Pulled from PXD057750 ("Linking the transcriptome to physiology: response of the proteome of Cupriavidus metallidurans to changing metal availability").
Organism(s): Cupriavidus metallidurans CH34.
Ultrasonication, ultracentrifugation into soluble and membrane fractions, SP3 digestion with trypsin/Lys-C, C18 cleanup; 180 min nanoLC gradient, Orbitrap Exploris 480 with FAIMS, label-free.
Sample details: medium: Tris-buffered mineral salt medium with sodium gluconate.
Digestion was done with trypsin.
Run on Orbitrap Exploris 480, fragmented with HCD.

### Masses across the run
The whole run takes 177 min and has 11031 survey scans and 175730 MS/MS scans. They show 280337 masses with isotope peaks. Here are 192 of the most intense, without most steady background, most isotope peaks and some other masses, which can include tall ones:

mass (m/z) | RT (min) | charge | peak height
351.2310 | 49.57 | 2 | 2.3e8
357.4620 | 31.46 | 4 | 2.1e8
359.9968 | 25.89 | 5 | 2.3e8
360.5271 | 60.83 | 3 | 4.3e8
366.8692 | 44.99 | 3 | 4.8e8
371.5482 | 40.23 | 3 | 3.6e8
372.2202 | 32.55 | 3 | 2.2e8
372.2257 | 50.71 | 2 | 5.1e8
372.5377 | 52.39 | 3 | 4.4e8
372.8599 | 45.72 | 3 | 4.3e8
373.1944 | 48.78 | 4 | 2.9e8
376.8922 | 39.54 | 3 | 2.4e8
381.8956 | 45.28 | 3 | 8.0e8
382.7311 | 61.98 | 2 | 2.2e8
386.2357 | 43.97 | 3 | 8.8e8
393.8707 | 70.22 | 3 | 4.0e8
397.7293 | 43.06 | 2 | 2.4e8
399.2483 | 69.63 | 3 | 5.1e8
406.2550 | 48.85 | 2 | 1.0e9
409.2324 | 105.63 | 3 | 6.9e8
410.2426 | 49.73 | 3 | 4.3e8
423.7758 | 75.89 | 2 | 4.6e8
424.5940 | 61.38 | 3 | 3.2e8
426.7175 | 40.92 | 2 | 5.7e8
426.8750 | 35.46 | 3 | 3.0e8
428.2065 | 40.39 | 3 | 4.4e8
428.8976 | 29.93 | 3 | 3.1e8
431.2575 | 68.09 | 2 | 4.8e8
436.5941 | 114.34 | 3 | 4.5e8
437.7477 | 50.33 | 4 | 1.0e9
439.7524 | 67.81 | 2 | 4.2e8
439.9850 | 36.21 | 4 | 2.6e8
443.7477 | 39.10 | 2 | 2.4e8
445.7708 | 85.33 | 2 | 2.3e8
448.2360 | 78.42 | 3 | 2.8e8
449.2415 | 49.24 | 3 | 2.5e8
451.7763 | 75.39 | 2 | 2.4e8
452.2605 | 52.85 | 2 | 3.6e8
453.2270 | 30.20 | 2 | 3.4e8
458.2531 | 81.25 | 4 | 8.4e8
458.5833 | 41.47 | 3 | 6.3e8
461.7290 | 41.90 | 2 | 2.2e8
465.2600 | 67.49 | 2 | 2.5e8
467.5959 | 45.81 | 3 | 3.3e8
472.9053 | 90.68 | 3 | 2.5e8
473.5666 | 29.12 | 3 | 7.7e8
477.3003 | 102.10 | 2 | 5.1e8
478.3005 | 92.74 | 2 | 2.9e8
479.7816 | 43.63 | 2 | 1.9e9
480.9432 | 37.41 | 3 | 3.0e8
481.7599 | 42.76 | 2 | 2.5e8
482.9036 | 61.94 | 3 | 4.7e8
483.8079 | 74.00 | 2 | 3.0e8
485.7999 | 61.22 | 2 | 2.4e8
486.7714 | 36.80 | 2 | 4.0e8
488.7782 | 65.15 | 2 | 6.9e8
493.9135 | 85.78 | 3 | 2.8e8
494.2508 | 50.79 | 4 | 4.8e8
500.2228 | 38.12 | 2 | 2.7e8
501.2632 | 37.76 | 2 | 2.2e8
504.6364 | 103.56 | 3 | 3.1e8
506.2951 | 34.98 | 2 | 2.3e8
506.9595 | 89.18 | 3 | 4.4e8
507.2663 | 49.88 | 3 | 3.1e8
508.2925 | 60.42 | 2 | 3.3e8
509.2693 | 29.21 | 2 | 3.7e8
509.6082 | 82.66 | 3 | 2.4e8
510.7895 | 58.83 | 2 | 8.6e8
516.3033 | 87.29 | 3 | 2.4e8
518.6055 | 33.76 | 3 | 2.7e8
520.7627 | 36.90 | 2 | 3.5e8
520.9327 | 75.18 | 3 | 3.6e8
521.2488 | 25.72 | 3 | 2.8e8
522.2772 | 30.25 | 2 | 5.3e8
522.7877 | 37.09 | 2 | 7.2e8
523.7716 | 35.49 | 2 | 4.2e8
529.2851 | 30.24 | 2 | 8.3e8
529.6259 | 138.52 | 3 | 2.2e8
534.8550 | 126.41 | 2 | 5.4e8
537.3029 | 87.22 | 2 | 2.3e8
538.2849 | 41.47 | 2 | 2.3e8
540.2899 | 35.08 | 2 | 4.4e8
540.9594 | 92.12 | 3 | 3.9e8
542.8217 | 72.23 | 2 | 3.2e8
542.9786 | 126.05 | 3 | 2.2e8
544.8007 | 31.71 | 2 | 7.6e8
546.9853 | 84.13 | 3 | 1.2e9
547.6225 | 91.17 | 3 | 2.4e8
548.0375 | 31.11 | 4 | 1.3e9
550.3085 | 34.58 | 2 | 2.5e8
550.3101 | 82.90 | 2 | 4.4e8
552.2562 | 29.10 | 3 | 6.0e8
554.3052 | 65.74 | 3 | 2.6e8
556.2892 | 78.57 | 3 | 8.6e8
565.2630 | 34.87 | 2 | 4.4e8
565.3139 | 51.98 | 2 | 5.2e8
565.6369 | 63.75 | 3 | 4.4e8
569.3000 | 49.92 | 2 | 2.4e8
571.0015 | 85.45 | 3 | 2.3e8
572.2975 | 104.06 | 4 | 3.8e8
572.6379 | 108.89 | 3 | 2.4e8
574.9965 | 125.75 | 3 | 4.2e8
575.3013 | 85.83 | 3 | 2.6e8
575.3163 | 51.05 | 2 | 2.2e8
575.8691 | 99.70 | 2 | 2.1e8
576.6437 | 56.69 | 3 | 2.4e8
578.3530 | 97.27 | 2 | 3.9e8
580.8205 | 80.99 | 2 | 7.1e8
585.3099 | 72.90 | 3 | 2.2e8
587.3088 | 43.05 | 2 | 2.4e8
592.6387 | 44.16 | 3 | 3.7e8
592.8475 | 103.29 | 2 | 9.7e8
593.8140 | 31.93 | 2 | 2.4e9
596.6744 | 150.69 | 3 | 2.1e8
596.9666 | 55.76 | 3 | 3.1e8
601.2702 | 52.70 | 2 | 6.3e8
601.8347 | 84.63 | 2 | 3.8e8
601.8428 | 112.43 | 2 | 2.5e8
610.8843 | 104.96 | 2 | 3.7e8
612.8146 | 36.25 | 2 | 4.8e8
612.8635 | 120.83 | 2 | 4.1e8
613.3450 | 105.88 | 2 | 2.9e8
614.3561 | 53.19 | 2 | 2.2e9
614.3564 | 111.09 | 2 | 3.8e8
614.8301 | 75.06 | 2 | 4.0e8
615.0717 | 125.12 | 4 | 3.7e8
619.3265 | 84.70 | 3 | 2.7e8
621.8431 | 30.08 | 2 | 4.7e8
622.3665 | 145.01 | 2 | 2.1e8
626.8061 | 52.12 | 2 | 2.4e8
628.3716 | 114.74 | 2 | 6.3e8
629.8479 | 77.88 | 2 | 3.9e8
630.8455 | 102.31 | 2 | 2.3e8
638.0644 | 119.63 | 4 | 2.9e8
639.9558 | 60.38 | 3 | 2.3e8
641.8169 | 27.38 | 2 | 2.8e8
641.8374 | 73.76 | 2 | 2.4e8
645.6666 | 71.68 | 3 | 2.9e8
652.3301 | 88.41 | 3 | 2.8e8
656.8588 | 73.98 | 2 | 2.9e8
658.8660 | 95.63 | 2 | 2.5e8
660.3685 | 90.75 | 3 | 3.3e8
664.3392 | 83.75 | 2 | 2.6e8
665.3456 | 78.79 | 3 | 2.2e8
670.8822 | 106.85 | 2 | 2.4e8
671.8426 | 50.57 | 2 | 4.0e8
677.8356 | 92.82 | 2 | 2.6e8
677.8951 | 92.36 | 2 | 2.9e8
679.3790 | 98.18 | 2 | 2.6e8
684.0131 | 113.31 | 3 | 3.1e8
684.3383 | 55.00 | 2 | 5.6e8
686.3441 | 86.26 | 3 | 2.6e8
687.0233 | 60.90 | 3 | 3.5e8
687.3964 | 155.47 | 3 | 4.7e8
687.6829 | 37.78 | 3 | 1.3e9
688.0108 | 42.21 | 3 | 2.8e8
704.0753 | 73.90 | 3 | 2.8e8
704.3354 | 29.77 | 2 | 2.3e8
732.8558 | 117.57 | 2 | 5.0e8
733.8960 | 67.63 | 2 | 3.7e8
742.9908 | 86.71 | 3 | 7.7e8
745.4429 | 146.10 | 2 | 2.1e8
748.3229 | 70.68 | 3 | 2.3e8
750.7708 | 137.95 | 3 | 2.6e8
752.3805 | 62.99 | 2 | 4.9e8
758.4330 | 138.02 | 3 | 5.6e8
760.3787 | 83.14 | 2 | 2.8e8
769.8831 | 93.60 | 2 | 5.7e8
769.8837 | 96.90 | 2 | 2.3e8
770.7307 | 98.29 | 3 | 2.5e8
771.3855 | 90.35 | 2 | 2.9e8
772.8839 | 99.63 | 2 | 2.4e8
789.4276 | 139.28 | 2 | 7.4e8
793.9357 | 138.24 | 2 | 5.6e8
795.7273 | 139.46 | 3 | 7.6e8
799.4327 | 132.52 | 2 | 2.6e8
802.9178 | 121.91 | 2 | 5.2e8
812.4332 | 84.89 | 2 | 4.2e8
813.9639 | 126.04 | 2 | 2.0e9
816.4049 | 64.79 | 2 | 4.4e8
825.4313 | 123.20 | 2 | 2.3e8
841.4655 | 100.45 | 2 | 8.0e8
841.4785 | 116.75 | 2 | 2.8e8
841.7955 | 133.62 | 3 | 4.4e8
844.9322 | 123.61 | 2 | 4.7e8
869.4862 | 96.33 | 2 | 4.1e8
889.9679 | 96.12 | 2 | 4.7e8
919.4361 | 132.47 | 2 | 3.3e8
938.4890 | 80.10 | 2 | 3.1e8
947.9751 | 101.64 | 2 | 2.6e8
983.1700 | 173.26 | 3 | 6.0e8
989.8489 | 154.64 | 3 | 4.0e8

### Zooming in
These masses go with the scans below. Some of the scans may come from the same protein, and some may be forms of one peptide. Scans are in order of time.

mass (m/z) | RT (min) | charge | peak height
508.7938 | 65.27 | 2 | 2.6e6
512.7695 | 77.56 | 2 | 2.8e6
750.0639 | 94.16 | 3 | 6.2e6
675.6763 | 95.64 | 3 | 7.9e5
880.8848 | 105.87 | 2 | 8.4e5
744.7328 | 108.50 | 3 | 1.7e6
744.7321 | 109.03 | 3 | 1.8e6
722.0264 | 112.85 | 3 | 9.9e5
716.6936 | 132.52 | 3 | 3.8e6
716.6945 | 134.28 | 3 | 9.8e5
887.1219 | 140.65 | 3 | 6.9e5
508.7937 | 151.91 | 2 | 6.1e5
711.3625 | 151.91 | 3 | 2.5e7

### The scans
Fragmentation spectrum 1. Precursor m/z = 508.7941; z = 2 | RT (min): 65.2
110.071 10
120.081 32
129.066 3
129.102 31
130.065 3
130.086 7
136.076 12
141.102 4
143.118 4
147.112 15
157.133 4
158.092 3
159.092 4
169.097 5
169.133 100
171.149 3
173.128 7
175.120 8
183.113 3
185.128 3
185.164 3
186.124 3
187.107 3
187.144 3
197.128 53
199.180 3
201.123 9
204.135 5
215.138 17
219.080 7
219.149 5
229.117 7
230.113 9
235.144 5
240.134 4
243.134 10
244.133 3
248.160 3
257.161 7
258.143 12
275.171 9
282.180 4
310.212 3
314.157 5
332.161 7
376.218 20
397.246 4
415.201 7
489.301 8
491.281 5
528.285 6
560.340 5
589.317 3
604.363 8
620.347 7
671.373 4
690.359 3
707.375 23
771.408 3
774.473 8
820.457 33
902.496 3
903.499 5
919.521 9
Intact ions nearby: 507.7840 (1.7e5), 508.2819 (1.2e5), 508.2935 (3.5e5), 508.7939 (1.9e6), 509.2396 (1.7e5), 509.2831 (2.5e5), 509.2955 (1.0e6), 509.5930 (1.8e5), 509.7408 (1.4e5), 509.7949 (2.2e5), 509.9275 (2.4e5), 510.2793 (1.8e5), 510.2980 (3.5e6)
Assigned peaks: {"y1-H2O": 129.102, "y1-NH3": 130.086, "y1": 147.112, "a2": 169.133, "internal-IS-CO": 173.128, "internal-IS-H2O": 183.113, "internal-LT-CO": 187.144, "b2": 197.128, "internal-IS": 201.123, "internal-LT": 215.138, "internal-SM": 219.080, "internal-TQ": 230.113, "y2-H2O": 257.161, "y2-NH3": 258.143, "y2": 275.171, "b3": 310.212, "internal-ISM": 332.161, "y3": 376.218, "b4": 397.246, "y4": 489.301, "b5": 528.285, "y5": 620.347, "y6": 707.375, "y7": 820.457, "y8-NH3": 902.496, "y8": 919.521}
Rank 1: PVISMLTQK, almost certain
From: ABC-type transporter, periplasmic component (Rmet_2122, Q1LLH5)

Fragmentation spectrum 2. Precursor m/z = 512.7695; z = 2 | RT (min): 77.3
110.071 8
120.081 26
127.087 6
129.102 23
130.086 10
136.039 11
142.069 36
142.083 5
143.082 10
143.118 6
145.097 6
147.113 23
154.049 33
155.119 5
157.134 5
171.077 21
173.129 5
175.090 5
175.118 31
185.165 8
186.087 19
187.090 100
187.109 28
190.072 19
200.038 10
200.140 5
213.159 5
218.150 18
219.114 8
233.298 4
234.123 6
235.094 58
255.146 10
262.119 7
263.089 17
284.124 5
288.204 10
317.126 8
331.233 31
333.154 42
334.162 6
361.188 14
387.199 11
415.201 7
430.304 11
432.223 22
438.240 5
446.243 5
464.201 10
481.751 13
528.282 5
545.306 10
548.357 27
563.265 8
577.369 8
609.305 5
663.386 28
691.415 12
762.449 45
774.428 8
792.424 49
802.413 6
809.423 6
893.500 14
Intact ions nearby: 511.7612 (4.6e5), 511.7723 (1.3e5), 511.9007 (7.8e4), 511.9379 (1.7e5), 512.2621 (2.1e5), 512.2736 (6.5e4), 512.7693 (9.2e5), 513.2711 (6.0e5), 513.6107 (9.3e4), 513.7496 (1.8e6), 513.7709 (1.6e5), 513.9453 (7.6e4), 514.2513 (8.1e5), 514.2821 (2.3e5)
Assigned peaks: {"immonium F": 120.081, "y1-H2O": 129.102, "y1-NH3": 130.086, "y1": 147.113, "y2-H2O": 200.140, "y2": 218.150, "a2": 235.094, "b2": 263.089, "internal-MAN": 317.126, "y3": 331.233, "internal-ANF": 333.154, "internal-NFV": 361.188, "y4": 430.304, "internal-ANFV": 432.223, "y5": 577.369, "y6": 691.415, "y7": 762.449, "y8": 893.500}
Rank 1: MMANFVLAK, almost certain
From: ABC-type transporter, periplasmic component (Rmet_2122, Q1LLH5)

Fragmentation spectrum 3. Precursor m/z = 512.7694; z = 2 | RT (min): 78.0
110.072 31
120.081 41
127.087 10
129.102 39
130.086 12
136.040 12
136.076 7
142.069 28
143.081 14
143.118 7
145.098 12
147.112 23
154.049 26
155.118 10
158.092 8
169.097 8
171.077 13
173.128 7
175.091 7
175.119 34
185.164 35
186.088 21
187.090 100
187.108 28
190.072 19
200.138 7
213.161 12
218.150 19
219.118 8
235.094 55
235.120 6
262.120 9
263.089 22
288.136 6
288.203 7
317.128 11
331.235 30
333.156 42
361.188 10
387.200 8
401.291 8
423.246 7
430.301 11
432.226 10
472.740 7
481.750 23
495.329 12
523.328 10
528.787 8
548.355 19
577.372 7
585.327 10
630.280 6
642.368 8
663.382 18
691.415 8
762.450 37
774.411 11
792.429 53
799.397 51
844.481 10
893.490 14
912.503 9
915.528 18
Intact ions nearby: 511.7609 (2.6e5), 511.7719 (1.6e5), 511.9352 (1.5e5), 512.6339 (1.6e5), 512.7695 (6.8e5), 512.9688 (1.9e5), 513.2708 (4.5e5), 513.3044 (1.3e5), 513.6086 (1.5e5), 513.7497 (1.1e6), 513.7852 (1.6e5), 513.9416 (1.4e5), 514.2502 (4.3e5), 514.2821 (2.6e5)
Same precursor as scan 2. The peaks in common include scan 2's y1, y2, y3, y4, y5, y6, y7 and y8.
Assigned peaks: {"immonium F": 120.081, "y1-H2O": 129.102, "y1-NH3": 130.086, "y1": 147.112, "y2-H2O": 200.138, "y2": 218.150, "a2": 235.094, "b2": 263.089, "internal-MAN": 317.128, "y3": 331.235, "internal-ANF": 333.156, "internal-NFV": 361.188, "y4": 430.301, "internal-ANFV": 432.226, "y5": 577.372, "y6": 691.415, "y7": 762.450, "y8": 893.490}
Rank 1: MMANFVLAK, almost certain
From: ABC-type transporter, periplasmic component (Rmet_2122, Q1LLH5)

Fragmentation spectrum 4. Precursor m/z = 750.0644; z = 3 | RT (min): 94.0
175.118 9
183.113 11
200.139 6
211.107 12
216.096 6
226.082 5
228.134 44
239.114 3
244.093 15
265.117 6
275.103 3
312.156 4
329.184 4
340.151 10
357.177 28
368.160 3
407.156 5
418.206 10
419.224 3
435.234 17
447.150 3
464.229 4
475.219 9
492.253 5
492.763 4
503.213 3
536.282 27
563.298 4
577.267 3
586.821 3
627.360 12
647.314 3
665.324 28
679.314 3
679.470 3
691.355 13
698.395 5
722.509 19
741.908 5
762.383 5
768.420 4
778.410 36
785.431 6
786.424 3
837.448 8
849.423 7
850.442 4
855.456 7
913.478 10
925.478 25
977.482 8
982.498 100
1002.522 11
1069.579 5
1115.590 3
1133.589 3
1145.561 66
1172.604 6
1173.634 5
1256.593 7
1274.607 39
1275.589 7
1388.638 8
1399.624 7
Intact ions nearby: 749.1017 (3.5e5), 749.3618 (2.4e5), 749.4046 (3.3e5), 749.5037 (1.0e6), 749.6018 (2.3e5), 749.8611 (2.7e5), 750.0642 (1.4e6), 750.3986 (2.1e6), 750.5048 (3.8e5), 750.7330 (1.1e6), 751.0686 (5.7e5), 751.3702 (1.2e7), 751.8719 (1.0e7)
Assigned peaks: {"y1": 175.118, "b9-H2O++": 419.224, "y4": 464.229, "b10-H2O++": 492.763, "y5": 563.298, "b12++": 586.821, "y7-CH4SO": 627.360, "y7": 691.355, "y8-CH4SO": 698.395, "y8": 762.383, "b8": 768.420, "y9-CH4SO": 785.431, "b9-H2O": 837.448, "y9": 849.423, "b9": 855.456, "y11-CH4SO": 913.478, "y11": 977.482, "b10": 1002.522, "y13-CH4SO": 1069.579}
Rank 1: AGLKPSDVSFIGVGASAGAVAAM(ox)R, highly likely
From: ABC-type transporter, periplasmic component (Rmet_2122, Q1LLH5)

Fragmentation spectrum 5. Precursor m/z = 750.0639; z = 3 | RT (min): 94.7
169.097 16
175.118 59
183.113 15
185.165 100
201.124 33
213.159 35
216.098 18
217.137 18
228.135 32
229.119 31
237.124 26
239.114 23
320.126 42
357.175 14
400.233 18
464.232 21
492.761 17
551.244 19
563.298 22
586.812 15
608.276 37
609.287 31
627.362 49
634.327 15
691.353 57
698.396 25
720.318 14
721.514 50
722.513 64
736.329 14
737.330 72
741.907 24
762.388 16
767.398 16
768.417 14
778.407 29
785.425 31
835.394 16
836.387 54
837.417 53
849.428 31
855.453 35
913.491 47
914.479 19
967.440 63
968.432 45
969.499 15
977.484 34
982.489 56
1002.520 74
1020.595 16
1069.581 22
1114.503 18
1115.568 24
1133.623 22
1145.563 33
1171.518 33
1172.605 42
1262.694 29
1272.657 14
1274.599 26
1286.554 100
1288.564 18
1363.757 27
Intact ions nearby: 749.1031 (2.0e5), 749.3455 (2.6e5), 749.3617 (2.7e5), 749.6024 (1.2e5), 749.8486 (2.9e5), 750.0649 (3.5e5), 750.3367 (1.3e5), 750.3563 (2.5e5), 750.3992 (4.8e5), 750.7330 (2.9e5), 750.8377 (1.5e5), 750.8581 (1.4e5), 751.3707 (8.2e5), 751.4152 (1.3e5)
Same precursor as scan 4. Recurring here: that scan's b12++, y1, y4, y5, y7, y8, y9 and y11.
Assigned peaks: {"y1": 175.118, "internal-GAS": 216.098, "internal-VGA": 228.135, "y4": 464.232, "b10-H2O++": 492.761, "y5": 563.298, "b12++": 586.812, "y6": 634.327, "y7": 691.353, "y8-CH4SO": 698.396, "y8": 762.388, "b8": 768.417, "y9-CH4SO": 785.425, "y9": 849.428, "b9": 855.453, "y11": 977.484, "b10": 1002.520, "y13-H2O": 1115.568}
Rank 1: AGLKPSDVSFIGVGASAGAVAAM(ox)R, almost certain
From: ABC-type transporter, periplasmic component (Rmet_2122, Q1LLH5)

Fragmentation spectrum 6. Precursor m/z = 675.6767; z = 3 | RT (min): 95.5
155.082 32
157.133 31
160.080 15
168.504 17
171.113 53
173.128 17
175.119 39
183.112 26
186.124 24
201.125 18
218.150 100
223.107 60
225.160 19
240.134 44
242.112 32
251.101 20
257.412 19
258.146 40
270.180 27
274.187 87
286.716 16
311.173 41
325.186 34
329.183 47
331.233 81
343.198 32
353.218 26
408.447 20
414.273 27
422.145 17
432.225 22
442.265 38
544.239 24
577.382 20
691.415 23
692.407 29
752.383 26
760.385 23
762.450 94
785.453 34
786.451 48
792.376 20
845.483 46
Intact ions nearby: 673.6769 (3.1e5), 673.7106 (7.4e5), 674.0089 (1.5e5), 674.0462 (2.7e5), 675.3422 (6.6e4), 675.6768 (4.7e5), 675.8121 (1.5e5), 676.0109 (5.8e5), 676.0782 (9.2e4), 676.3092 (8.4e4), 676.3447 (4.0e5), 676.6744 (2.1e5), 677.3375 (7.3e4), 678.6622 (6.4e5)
Assigned peaks: {"b2": 171.113, "y2-NH3": 201.125, "y2": 218.150, "internal-GVT-H2O": 240.134, "internal-PGS": 242.112, "internal-GVT": 258.146, "b3": 270.180, "internal-GVTA": 329.183, "y3": 331.233, "b4-H2O": 353.218, "a5": 414.273, "internal-ANFV": 432.225, "b5": 442.265, "internal-PGSSTN": 544.239, "y6": 691.415, "b9-H2O": 752.383, "y15-CH4SO++": 760.385, "y7": 762.450, "y15++": 792.376, "y8-CH4SO": 845.483}
Rank 1: IGVTAPGSSTNMM(ox)ANFVLAK, about even or IGVTAPGSSTNM(ox)MANFVLAK, about even
The fragments leave the site open.
From: ABC-type transporter, periplasmic component (Rmet_2122, Q1LLH5)

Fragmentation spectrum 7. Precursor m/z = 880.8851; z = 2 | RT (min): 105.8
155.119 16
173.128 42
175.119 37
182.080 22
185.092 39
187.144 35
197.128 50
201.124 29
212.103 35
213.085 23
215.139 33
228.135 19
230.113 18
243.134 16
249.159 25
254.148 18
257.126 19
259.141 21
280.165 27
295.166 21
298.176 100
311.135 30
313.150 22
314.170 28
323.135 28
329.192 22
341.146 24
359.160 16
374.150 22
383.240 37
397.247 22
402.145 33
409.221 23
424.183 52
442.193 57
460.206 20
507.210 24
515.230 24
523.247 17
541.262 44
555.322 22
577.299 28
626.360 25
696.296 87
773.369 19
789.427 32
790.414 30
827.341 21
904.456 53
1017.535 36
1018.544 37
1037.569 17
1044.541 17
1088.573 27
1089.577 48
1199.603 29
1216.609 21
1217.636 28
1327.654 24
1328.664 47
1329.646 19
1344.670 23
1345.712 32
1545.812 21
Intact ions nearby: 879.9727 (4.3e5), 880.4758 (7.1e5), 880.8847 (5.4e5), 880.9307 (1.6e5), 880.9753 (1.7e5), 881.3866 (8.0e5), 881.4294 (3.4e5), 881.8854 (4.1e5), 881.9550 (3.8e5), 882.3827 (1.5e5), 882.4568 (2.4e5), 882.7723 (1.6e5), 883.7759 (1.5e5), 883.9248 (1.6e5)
Assigned peaks: {"y1": 182.080, "b2-H2O": 213.085, "y2": 295.166, "b3-H2O": 341.146, "b3": 359.160, "b4-H2O": 442.193, "b4": 460.206, "b5-H2O": 541.262, "y6": 696.296, "y7": 827.341}
Rank 1: ETQTVFGGNMPSGC(cam)LY, highly likely
From: ABC-type transporter, periplasmic component (Rmet_2122, Q1LLH5)

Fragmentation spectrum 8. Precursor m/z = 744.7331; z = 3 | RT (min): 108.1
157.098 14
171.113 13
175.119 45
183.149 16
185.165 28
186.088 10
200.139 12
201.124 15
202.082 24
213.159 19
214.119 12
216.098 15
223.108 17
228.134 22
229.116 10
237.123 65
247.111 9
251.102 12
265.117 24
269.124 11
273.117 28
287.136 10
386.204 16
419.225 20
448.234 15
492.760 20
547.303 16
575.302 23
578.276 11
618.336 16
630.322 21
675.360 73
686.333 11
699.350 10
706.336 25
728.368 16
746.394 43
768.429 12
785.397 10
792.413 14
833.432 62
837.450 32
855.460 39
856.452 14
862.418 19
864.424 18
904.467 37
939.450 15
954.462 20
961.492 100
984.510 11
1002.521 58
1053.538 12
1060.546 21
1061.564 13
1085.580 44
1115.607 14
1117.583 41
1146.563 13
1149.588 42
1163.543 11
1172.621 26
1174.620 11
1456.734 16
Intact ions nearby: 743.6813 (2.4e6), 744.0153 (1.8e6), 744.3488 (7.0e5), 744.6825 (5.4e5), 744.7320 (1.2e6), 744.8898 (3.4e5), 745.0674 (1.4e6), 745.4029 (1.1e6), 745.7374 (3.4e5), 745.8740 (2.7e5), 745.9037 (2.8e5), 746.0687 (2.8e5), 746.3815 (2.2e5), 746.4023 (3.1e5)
Against scan 5, this peptide measures about 15.99 Da lighter. Recurring here: scan 5's b8, b9, b10 and y1. Moved by the same mass: that scan's y4 to 448.234, y5 to 547.303, y6 to 618.336, y7 to 675.360, y8 to 746.394.
Assigned peaks: {"internal-GV": 157.098, "internal-GL": 171.113, "y1": 175.119, "internal-GVG": 214.119, "internal-GAS": 216.098, "internal-VGA": 228.134, "internal-GASA": 287.136, "b9-H2O++": 419.225, "y4": 448.234, "b10-H2O++": 492.760, "y5": 547.303, "y6": 618.336, "y7": 675.360, "y8": 746.394, "b8": 768.429, "y9": 833.432, "b9-H2O": 837.450, "b9": 855.460, "y10": 904.467, "y11": 961.492, "b10-H2O": 984.510, "b10": 1002.521, "y12": 1060.546, "b11": 1115.607, "y13": 1117.583, "b12": 1172.621}
Rank 1: AGLKPSDVSFIGVGASAGAVAAMR, almost certain
From: ABC-type transporter, periplasmic component (Rmet_2122, Q1LLH5)

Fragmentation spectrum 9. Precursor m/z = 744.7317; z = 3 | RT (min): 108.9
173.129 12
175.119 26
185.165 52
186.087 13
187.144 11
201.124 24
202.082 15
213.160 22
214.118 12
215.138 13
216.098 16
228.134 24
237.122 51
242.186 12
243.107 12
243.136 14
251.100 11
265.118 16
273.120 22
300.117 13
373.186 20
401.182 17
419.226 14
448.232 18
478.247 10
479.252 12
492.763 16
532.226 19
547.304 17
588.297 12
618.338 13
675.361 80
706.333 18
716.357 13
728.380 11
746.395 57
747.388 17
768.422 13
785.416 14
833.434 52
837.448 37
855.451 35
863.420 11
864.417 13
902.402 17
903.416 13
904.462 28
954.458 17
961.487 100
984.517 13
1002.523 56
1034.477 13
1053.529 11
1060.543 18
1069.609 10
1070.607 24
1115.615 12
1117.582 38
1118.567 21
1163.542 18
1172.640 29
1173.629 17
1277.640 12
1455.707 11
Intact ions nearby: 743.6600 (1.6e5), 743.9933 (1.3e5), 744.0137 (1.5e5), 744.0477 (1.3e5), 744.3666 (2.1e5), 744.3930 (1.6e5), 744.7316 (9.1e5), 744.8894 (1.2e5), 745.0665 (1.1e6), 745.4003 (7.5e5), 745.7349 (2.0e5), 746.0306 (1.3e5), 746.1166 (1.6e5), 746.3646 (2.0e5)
Same precursor as scan 8. Shared peaks include scan 8's y6, y7, y8, y9, y10, y11, y12 and y13.
Assigned peaks: {"y1": 175.119, "internal-GVG": 214.118, "internal-GAS": 216.098, "internal-VGA": 228.134, "internal-LK": 242.186, "internal-PSD": 300.117, "b9-H2O++": 419.226, "y4": 448.232, "b10-H2O++": 492.763, "y5": 547.304, "y6": 618.338, "y7": 675.361, "y8": 746.395, "b8": 768.422, "y9": 833.434, "b9-H2O": 837.448, "b9": 855.451, "y10": 904.462, "y11": 961.487, "b10-H2O": 984.517, "b10": 1002.523, "y12": 1060.543, "b11": 1115.615, "y13": 1117.582, "b12": 1172.640}
Rank 1: AGLKPSDVSFIGVGASAGAVAAMR, almost certain
From: ABC-type transporter, periplasmic component (Rmet_2122, Q1LLH5)

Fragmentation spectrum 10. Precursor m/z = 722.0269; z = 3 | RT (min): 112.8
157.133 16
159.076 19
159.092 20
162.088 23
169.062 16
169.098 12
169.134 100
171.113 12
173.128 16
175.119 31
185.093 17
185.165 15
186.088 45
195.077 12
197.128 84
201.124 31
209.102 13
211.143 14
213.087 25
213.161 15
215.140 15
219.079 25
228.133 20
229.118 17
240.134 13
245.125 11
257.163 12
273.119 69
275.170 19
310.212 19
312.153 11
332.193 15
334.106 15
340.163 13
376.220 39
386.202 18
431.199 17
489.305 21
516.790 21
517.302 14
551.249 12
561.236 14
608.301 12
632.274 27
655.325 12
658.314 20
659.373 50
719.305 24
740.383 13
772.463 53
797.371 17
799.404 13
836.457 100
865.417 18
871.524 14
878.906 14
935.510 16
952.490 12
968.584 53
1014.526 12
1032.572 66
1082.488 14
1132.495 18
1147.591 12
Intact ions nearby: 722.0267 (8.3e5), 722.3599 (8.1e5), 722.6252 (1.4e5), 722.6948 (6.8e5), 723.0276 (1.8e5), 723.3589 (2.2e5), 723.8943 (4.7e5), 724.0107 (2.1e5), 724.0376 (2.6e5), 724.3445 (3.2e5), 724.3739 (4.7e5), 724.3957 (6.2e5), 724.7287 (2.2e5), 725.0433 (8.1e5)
Compared with scan 1, the neutral mass is about 1147.49 Da heavier. Recurring here: that scan's y2, y3 and y4.
Assigned peaks: {"a3": 245.125, "y2-H2O": 257.163, "b3": 273.119, "y2": 275.170, "internal-PVI": 310.212, "internal-DPV": 312.153, "internal-DAM(ox)": 334.106, "y3": 376.220, "b4": 386.202, "y4": 489.305, "y9++": 516.790, "y6-CH4SO": 659.373, "b7": 719.305, "y7": 836.457, "y8-CH4SO": 871.524, "y8": 935.510, "y9": 1032.572, "b11": 1132.495, "y10": 1147.591}
Rank 1: SGQIDAM(ox)ANLDPVISM(ox)LTQK, almost certain
From: ABC-type transporter, periplasmic component (Rmet_2122, Q1LLH5)

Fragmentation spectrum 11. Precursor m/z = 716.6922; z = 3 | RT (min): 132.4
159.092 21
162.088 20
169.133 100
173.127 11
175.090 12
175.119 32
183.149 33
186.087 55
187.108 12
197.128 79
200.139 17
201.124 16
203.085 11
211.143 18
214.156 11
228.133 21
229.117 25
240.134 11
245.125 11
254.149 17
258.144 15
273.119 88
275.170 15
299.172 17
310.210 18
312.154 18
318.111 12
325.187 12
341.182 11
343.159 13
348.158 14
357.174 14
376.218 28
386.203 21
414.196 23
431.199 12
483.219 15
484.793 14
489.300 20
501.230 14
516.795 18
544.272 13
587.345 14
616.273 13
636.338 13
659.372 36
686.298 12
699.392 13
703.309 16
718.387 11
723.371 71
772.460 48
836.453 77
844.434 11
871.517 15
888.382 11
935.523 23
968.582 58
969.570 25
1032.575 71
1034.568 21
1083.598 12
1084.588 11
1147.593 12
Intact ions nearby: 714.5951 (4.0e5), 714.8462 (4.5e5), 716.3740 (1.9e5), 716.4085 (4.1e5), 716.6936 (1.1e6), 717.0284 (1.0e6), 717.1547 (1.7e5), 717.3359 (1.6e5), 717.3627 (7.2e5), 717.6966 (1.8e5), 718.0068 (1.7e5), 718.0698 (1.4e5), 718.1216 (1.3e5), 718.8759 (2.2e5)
Compared with scan 10, this peptide measures about 16.00 Da lighter. Shared peaks include scan 10's y2, y3, y4, y7, y8, y9, y9++ and y10. Shifted by that mass: scan 10's b7 to 703.309.
Assigned peaks: {"a3": 245.125, "y2-NH3": 258.144, "b3": 273.119, "y2": 275.170, "internal-GQI": 299.172, "internal-PVI": 310.210, "internal-DPV": 312.154, "internal-DAM": 318.111, "internal-NLD": 343.159, "internal-ISM(ox)": 348.158, "internal-QID": 357.174, "y3": 376.218, "b4": 386.203, "internal-GQID": 414.196, "internal-IDAM": 431.199, "b5-H2O": 483.219, "y9-CH4SO++": 484.793, "y4": 489.300, "b5": 501.230, "y9++": 516.795, "y5": 636.338, "y6-CH4SO": 659.372, "b7": 703.309, "y6": 723.371, "y7-CH4SO": 772.460, "y7": 836.453, "b9": 888.382, "y8": 935.523, "y9-CH4SO": 968.582, "y9": 1032.575, "y10-CH4SO": 1083.598, "y10": 1147.593}
Rank 1: SGQIDAMANLDPVISM(ox)LTQK, almost certain
From: ABC-type transporter, periplasmic component (Rmet_2122, Q1LLH5)

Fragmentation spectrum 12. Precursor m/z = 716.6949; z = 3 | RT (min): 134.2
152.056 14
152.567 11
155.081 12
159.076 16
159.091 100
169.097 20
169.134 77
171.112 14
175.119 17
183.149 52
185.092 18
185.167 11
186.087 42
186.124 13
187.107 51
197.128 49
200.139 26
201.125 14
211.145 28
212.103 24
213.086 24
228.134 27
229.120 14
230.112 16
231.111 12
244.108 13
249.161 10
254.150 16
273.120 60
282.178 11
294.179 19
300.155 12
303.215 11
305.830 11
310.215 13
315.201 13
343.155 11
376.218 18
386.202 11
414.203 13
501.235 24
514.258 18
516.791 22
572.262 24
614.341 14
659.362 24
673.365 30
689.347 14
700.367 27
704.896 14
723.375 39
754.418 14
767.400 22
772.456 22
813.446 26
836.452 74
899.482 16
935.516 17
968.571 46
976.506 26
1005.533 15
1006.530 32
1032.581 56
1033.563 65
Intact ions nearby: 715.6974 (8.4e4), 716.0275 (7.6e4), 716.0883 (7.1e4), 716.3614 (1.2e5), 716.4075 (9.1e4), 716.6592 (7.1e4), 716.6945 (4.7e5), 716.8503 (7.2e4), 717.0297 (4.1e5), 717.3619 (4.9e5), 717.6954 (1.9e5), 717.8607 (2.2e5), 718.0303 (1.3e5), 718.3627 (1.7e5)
Same precursor as scan 11, but 2 min later. Recurring here: that scan's b4, b5, y3, y6, y7, y8, y9 and y9++.
Assigned peaks: {"b3": 273.120, "internal-IDA": 300.155, "internal-PVI": 310.215, "y3": 376.218, "b4": 386.202, "b5": 501.235, "y9++": 516.791, "b6": 572.262, "y6": 723.375, "y7-CH4SO": 772.456, "y7": 836.452, "y8": 935.516, "y9-CH4SO": 968.571, "y9": 1032.581}
Rank 1: SGQIDAMANLDPVISM(ox)LTQK, highly likely
From: ABC-type transporter, periplasmic component (Rmet_2122, Q1LLH5)

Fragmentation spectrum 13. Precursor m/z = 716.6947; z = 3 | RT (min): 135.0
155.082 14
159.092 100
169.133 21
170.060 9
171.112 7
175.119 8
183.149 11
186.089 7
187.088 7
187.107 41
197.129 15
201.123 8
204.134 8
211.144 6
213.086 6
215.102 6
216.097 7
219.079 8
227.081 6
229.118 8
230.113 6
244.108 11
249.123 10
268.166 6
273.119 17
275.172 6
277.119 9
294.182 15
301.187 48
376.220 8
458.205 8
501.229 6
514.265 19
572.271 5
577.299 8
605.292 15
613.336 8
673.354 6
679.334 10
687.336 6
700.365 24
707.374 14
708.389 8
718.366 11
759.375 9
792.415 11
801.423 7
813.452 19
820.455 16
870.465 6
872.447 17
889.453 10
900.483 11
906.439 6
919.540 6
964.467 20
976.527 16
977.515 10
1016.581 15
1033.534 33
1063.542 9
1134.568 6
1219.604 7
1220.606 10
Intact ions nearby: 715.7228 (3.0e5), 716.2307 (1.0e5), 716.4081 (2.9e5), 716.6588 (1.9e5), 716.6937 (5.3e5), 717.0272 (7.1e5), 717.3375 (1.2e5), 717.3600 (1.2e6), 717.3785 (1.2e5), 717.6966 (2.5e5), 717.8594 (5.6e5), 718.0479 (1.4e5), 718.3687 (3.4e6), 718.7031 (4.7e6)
Same precursor as scan 12. A modification may sit on another residue here, which would move the fragments between the two sites. Shared peaks include that scan's b3, b5, b6 and y3.
Assigned peaks: {"b3": 273.119, "y2": 275.172, "y3": 376.220, "b5": 501.229, "b6": 572.271, "y6": 707.374, "y7": 820.455, "y8": 919.540, "y9": 1016.581}
Rank 1: SGQIDAM(ox)ANLDPVISMLTQK, highly likely
From: ABC-type transporter, periplasmic component (Rmet_2122, Q1LLH5)
Probable second peptide in the scan: DVWGYISVGYFK (2+), giving b2 215.102, y2 294.182, b4 458.205, y4 514.265, y5 613.336, y6 700.365, y7 813.452, y9 1033.534

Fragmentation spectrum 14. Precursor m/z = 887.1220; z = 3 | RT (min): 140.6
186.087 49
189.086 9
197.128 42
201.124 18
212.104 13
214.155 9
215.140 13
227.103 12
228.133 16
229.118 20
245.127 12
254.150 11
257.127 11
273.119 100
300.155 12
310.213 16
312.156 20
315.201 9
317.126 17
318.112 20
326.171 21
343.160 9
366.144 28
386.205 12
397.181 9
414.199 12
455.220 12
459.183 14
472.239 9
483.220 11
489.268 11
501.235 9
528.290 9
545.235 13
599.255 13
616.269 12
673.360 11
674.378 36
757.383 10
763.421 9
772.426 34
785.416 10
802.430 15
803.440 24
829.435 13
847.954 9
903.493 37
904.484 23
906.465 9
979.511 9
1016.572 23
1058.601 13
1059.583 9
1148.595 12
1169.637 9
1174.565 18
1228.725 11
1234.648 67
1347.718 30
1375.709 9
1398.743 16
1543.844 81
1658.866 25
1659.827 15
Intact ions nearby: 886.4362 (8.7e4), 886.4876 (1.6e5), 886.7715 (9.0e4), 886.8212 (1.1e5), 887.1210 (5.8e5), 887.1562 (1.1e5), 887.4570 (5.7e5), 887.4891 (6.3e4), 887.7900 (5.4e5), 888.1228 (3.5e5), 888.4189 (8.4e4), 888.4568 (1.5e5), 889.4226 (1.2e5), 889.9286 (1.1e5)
Relative to scan 12, this peptide measures about 511.28 Da heavier. Recurring here: scan 12's b3, b4 and b5. Shifted by that mass, divided by the ion's charge: scan 12's y6 to 1234.648 (y10 here), y7 to 1347.718 (y11 here), y9 to 1543.844 (y13 here), y9++ to 772.426 (y13++ here).
Assigned peaks: {"internal-GQ": 186.087, "internal-PV": 197.128, "internal-IS": 201.124, "internal-LT": 215.140, "internal-NL": 228.133, "internal-ID": 229.118, "a3": 245.127, "b3": 273.119, "internal-IDA": 300.155, "internal-PVI": 310.213, "internal-DPV": 312.156, "internal-MAN": 317.126, "internal-DAM": 318.112, "internal-LDP": 326.171, "internal-NLD": 343.160, "b4": 386.205, "internal-GQID": 414.199, "y4-NH3": 472.239, "b5-H2O": 483.220, "y4": 489.268, "b5": 501.235, "y5": 674.378, "y13-H2O++": 763.421, "y13++": 772.426, "y6-NH3": 785.416, "y6": 802.430, "y7": 903.493, "y8": 1016.572, "y10": 1234.648, "y11": 1347.718, "y13": 1543.844, "y14": 1658.866}
Rank 1: SGQIDAMANLDPVISMLTQK(cam)NEVK, more likely than not
From: ABC-type transporter, periplasmic component (Rmet_2122, Q1LLH5), if the peptide is right

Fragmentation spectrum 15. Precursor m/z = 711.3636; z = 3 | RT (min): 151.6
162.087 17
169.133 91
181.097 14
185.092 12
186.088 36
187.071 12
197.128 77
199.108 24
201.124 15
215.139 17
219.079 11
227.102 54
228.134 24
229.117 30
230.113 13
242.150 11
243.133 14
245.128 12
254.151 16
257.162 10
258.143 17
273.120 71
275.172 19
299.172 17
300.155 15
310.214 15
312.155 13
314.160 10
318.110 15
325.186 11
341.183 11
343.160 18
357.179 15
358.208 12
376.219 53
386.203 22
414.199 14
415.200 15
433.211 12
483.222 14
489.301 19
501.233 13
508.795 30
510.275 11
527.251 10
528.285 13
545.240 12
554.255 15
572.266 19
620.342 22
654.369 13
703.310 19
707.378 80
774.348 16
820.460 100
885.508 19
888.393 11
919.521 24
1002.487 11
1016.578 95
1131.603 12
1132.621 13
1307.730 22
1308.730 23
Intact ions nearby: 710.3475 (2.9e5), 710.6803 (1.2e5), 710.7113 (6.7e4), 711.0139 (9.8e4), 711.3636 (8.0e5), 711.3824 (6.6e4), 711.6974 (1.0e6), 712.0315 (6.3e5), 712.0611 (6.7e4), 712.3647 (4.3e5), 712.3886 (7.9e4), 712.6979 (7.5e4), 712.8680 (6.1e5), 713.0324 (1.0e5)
Relative to scan 11, this peptide measures about 15.99 Da lighter. The peaks in common include scan 11's b3, b4, b5, b7, b9, y2, y3 and y4. Shifted by that mass: scan 11's y5 to 620.342, y6 to 707.378, y7 to 820.460, y8 to 919.521, y9 to 1016.578.
Assigned peaks: {"internal-PV-CO": 169.133, "internal-GQ": 186.088, "internal-DA": 187.071, "internal-PV": 197.128, "internal-IS": 201.124, "internal-LT": 215.139, "internal-SM": 219.079, "internal-NL": 228.134, "internal-ID": 229.117, "internal-TQ": 230.113, "internal-QI": 242.150, "a3": 245.128, "y2-H2O": 257.162, "y2-NH3": 258.143, "b3": 273.120, "y2": 275.172, "internal-GQI": 299.172, "internal-IDA": 300.155, "internal-PVI": 310.214, "internal-DPV": 312.155, "internal-DAM": 318.110, "internal-NLD": 343.160, "internal-QID": 357.179, "y3-H2O": 358.208, "y3": 376.219, "b4": 386.203, "internal-GQID": 414.199, "internal-SMLT": 433.211, "b5-H2O": 483.222, "y4": 489.301, "b5": 501.233, "y9++": 508.795, "internal-PVISM": 528.285, "b6-H2O": 554.255, "b6": 572.266, "y5": 620.342, "b7": 703.310, "y6": 707.378, "b8": 774.348, "y7": 820.460, "b9": 888.393, "y8": 919.521, "y9": 1016.578, "y10": 1131.603}
Rank 1: SGQIDAMANLDPVISMLTQK, almost certain
From: ABC-type transporter, periplasmic component (Rmet_2122, Q1LLH5)

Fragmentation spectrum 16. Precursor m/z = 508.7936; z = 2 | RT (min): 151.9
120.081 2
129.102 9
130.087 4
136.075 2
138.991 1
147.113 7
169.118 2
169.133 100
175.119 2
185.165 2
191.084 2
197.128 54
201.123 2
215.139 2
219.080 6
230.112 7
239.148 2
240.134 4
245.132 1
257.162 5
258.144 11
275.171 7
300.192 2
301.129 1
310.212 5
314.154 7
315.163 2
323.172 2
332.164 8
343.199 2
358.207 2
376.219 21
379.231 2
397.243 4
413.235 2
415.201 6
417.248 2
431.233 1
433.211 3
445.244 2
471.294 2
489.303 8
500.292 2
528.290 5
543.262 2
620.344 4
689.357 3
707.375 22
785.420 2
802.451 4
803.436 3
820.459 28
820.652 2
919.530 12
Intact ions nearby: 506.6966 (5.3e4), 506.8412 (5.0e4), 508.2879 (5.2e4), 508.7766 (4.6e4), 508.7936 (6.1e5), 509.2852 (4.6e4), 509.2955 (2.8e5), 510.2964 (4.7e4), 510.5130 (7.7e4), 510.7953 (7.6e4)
The same precursor as scan 1, but 87 min later. Shared peaks include that scan's y1, y2, y3, y4, y5, y6, y7 and y8.
Assigned peaks: {"y1-H2O": 129.102, "y1-NH3": 130.087, "y1": 147.113, "a2": 169.133, "internal-SM-CO": 191.084, "b2": 197.128, "internal-IS": 201.123, "internal-LT": 215.139, "internal-SM": 219.080, "internal-TQ": 230.112, "internal-ML": 245.132, "y2-H2O": 257.162, "y2-NH3": 258.144, "y2": 275.171, "internal-VIS": 300.192, "b3": 310.212, "internal-ISM-H2O": 314.154, "internal-ISM": 332.164, "internal-LTQ": 343.199, "y3-H2O": 358.207, "y3": 376.219, "b4-H2O": 379.231, "b4": 397.243, "internal-VISM": 431.233, "internal-SMLT": 433.211, "internal-ISML": 445.244, "y4-H2O": 471.294, "y4": 489.303, "a5": 500.292, "b5": 528.290, "y5": 620.344, "y6": 707.375, "y7-H2O": 802.451, "y7-NH3": 803.436, "y7": 820.459, "y8": 919.530}
Rank 1: PVISMLTQK, almost certain
From: ABC-type transporter, periplasmic component (Rmet_2122, Q1LLH5)

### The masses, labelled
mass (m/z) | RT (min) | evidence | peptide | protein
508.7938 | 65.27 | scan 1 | PVISMLTQK | ABC-type transporter, periplasmic component (Q1LLH5)
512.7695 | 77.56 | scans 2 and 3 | MMANFVLAK | ABC-type transporter, periplasmic component (Q1LLH5)
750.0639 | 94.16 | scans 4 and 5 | AGLKPSDVSFIGVGASAGAVAAM(ox)R | ABC-type transporter, periplasmic component (Q1LLH5)
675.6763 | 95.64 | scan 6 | IGVTAPGSSTNMM(ox)ANFVLAK (site uncertain) | ABC-type transporter, periplasmic component (Q1LLH5)
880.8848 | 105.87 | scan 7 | ETQTVFGGNMPSGC(cam)LY | ABC-type transporter, periplasmic component (Q1LLH5)
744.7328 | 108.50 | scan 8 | AGLKPSDVSFIGVGASAGAVAAMR | ABC-type transporter, periplasmic component (Q1LLH5)
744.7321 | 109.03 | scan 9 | AGLKPSDVSFIGVGASAGAVAAMR | ABC-type transporter, periplasmic component (Q1LLH5)
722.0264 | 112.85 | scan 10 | SGQIDAM(ox)ANLDPVISM(ox)LTQK | ABC-type transporter, periplasmic component (Q1LLH5)
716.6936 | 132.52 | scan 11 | SGQIDAMANLDPVISM(ox)LTQK | ABC-type transporter, periplasmic component (Q1LLH5)
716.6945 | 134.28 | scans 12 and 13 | SGQIDAMANLDPVISM(ox)LTQK | ABC-type transporter, periplasmic component (Q1LLH5)
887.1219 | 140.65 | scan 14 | SGQIDAMANLDPVISMLTQK(cam)NEVK (uncertain) | ABC-type transporter, periplasmic component (Q1LLH5), if the peptide is right
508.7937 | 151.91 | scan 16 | PVISMLTQK | ABC-type transporter, periplasmic component (Q1LLH5)
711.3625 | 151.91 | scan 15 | SGQIDAMANLDPVISMLTQK | ABC-type transporter, periplasmic component (Q1LLH5)

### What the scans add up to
- Scans 1, 2, 3, 4, 5, 6, 7, 8, 9, 10, 11, 12, 13, 15 and 16: 6 peptides of ABC-type transporter, periplasmic component (Rmet_2122, Q1LLH5). These scans cover residues 144-207 and 221-236 of its 347 residues. Scan 14 may belong here too.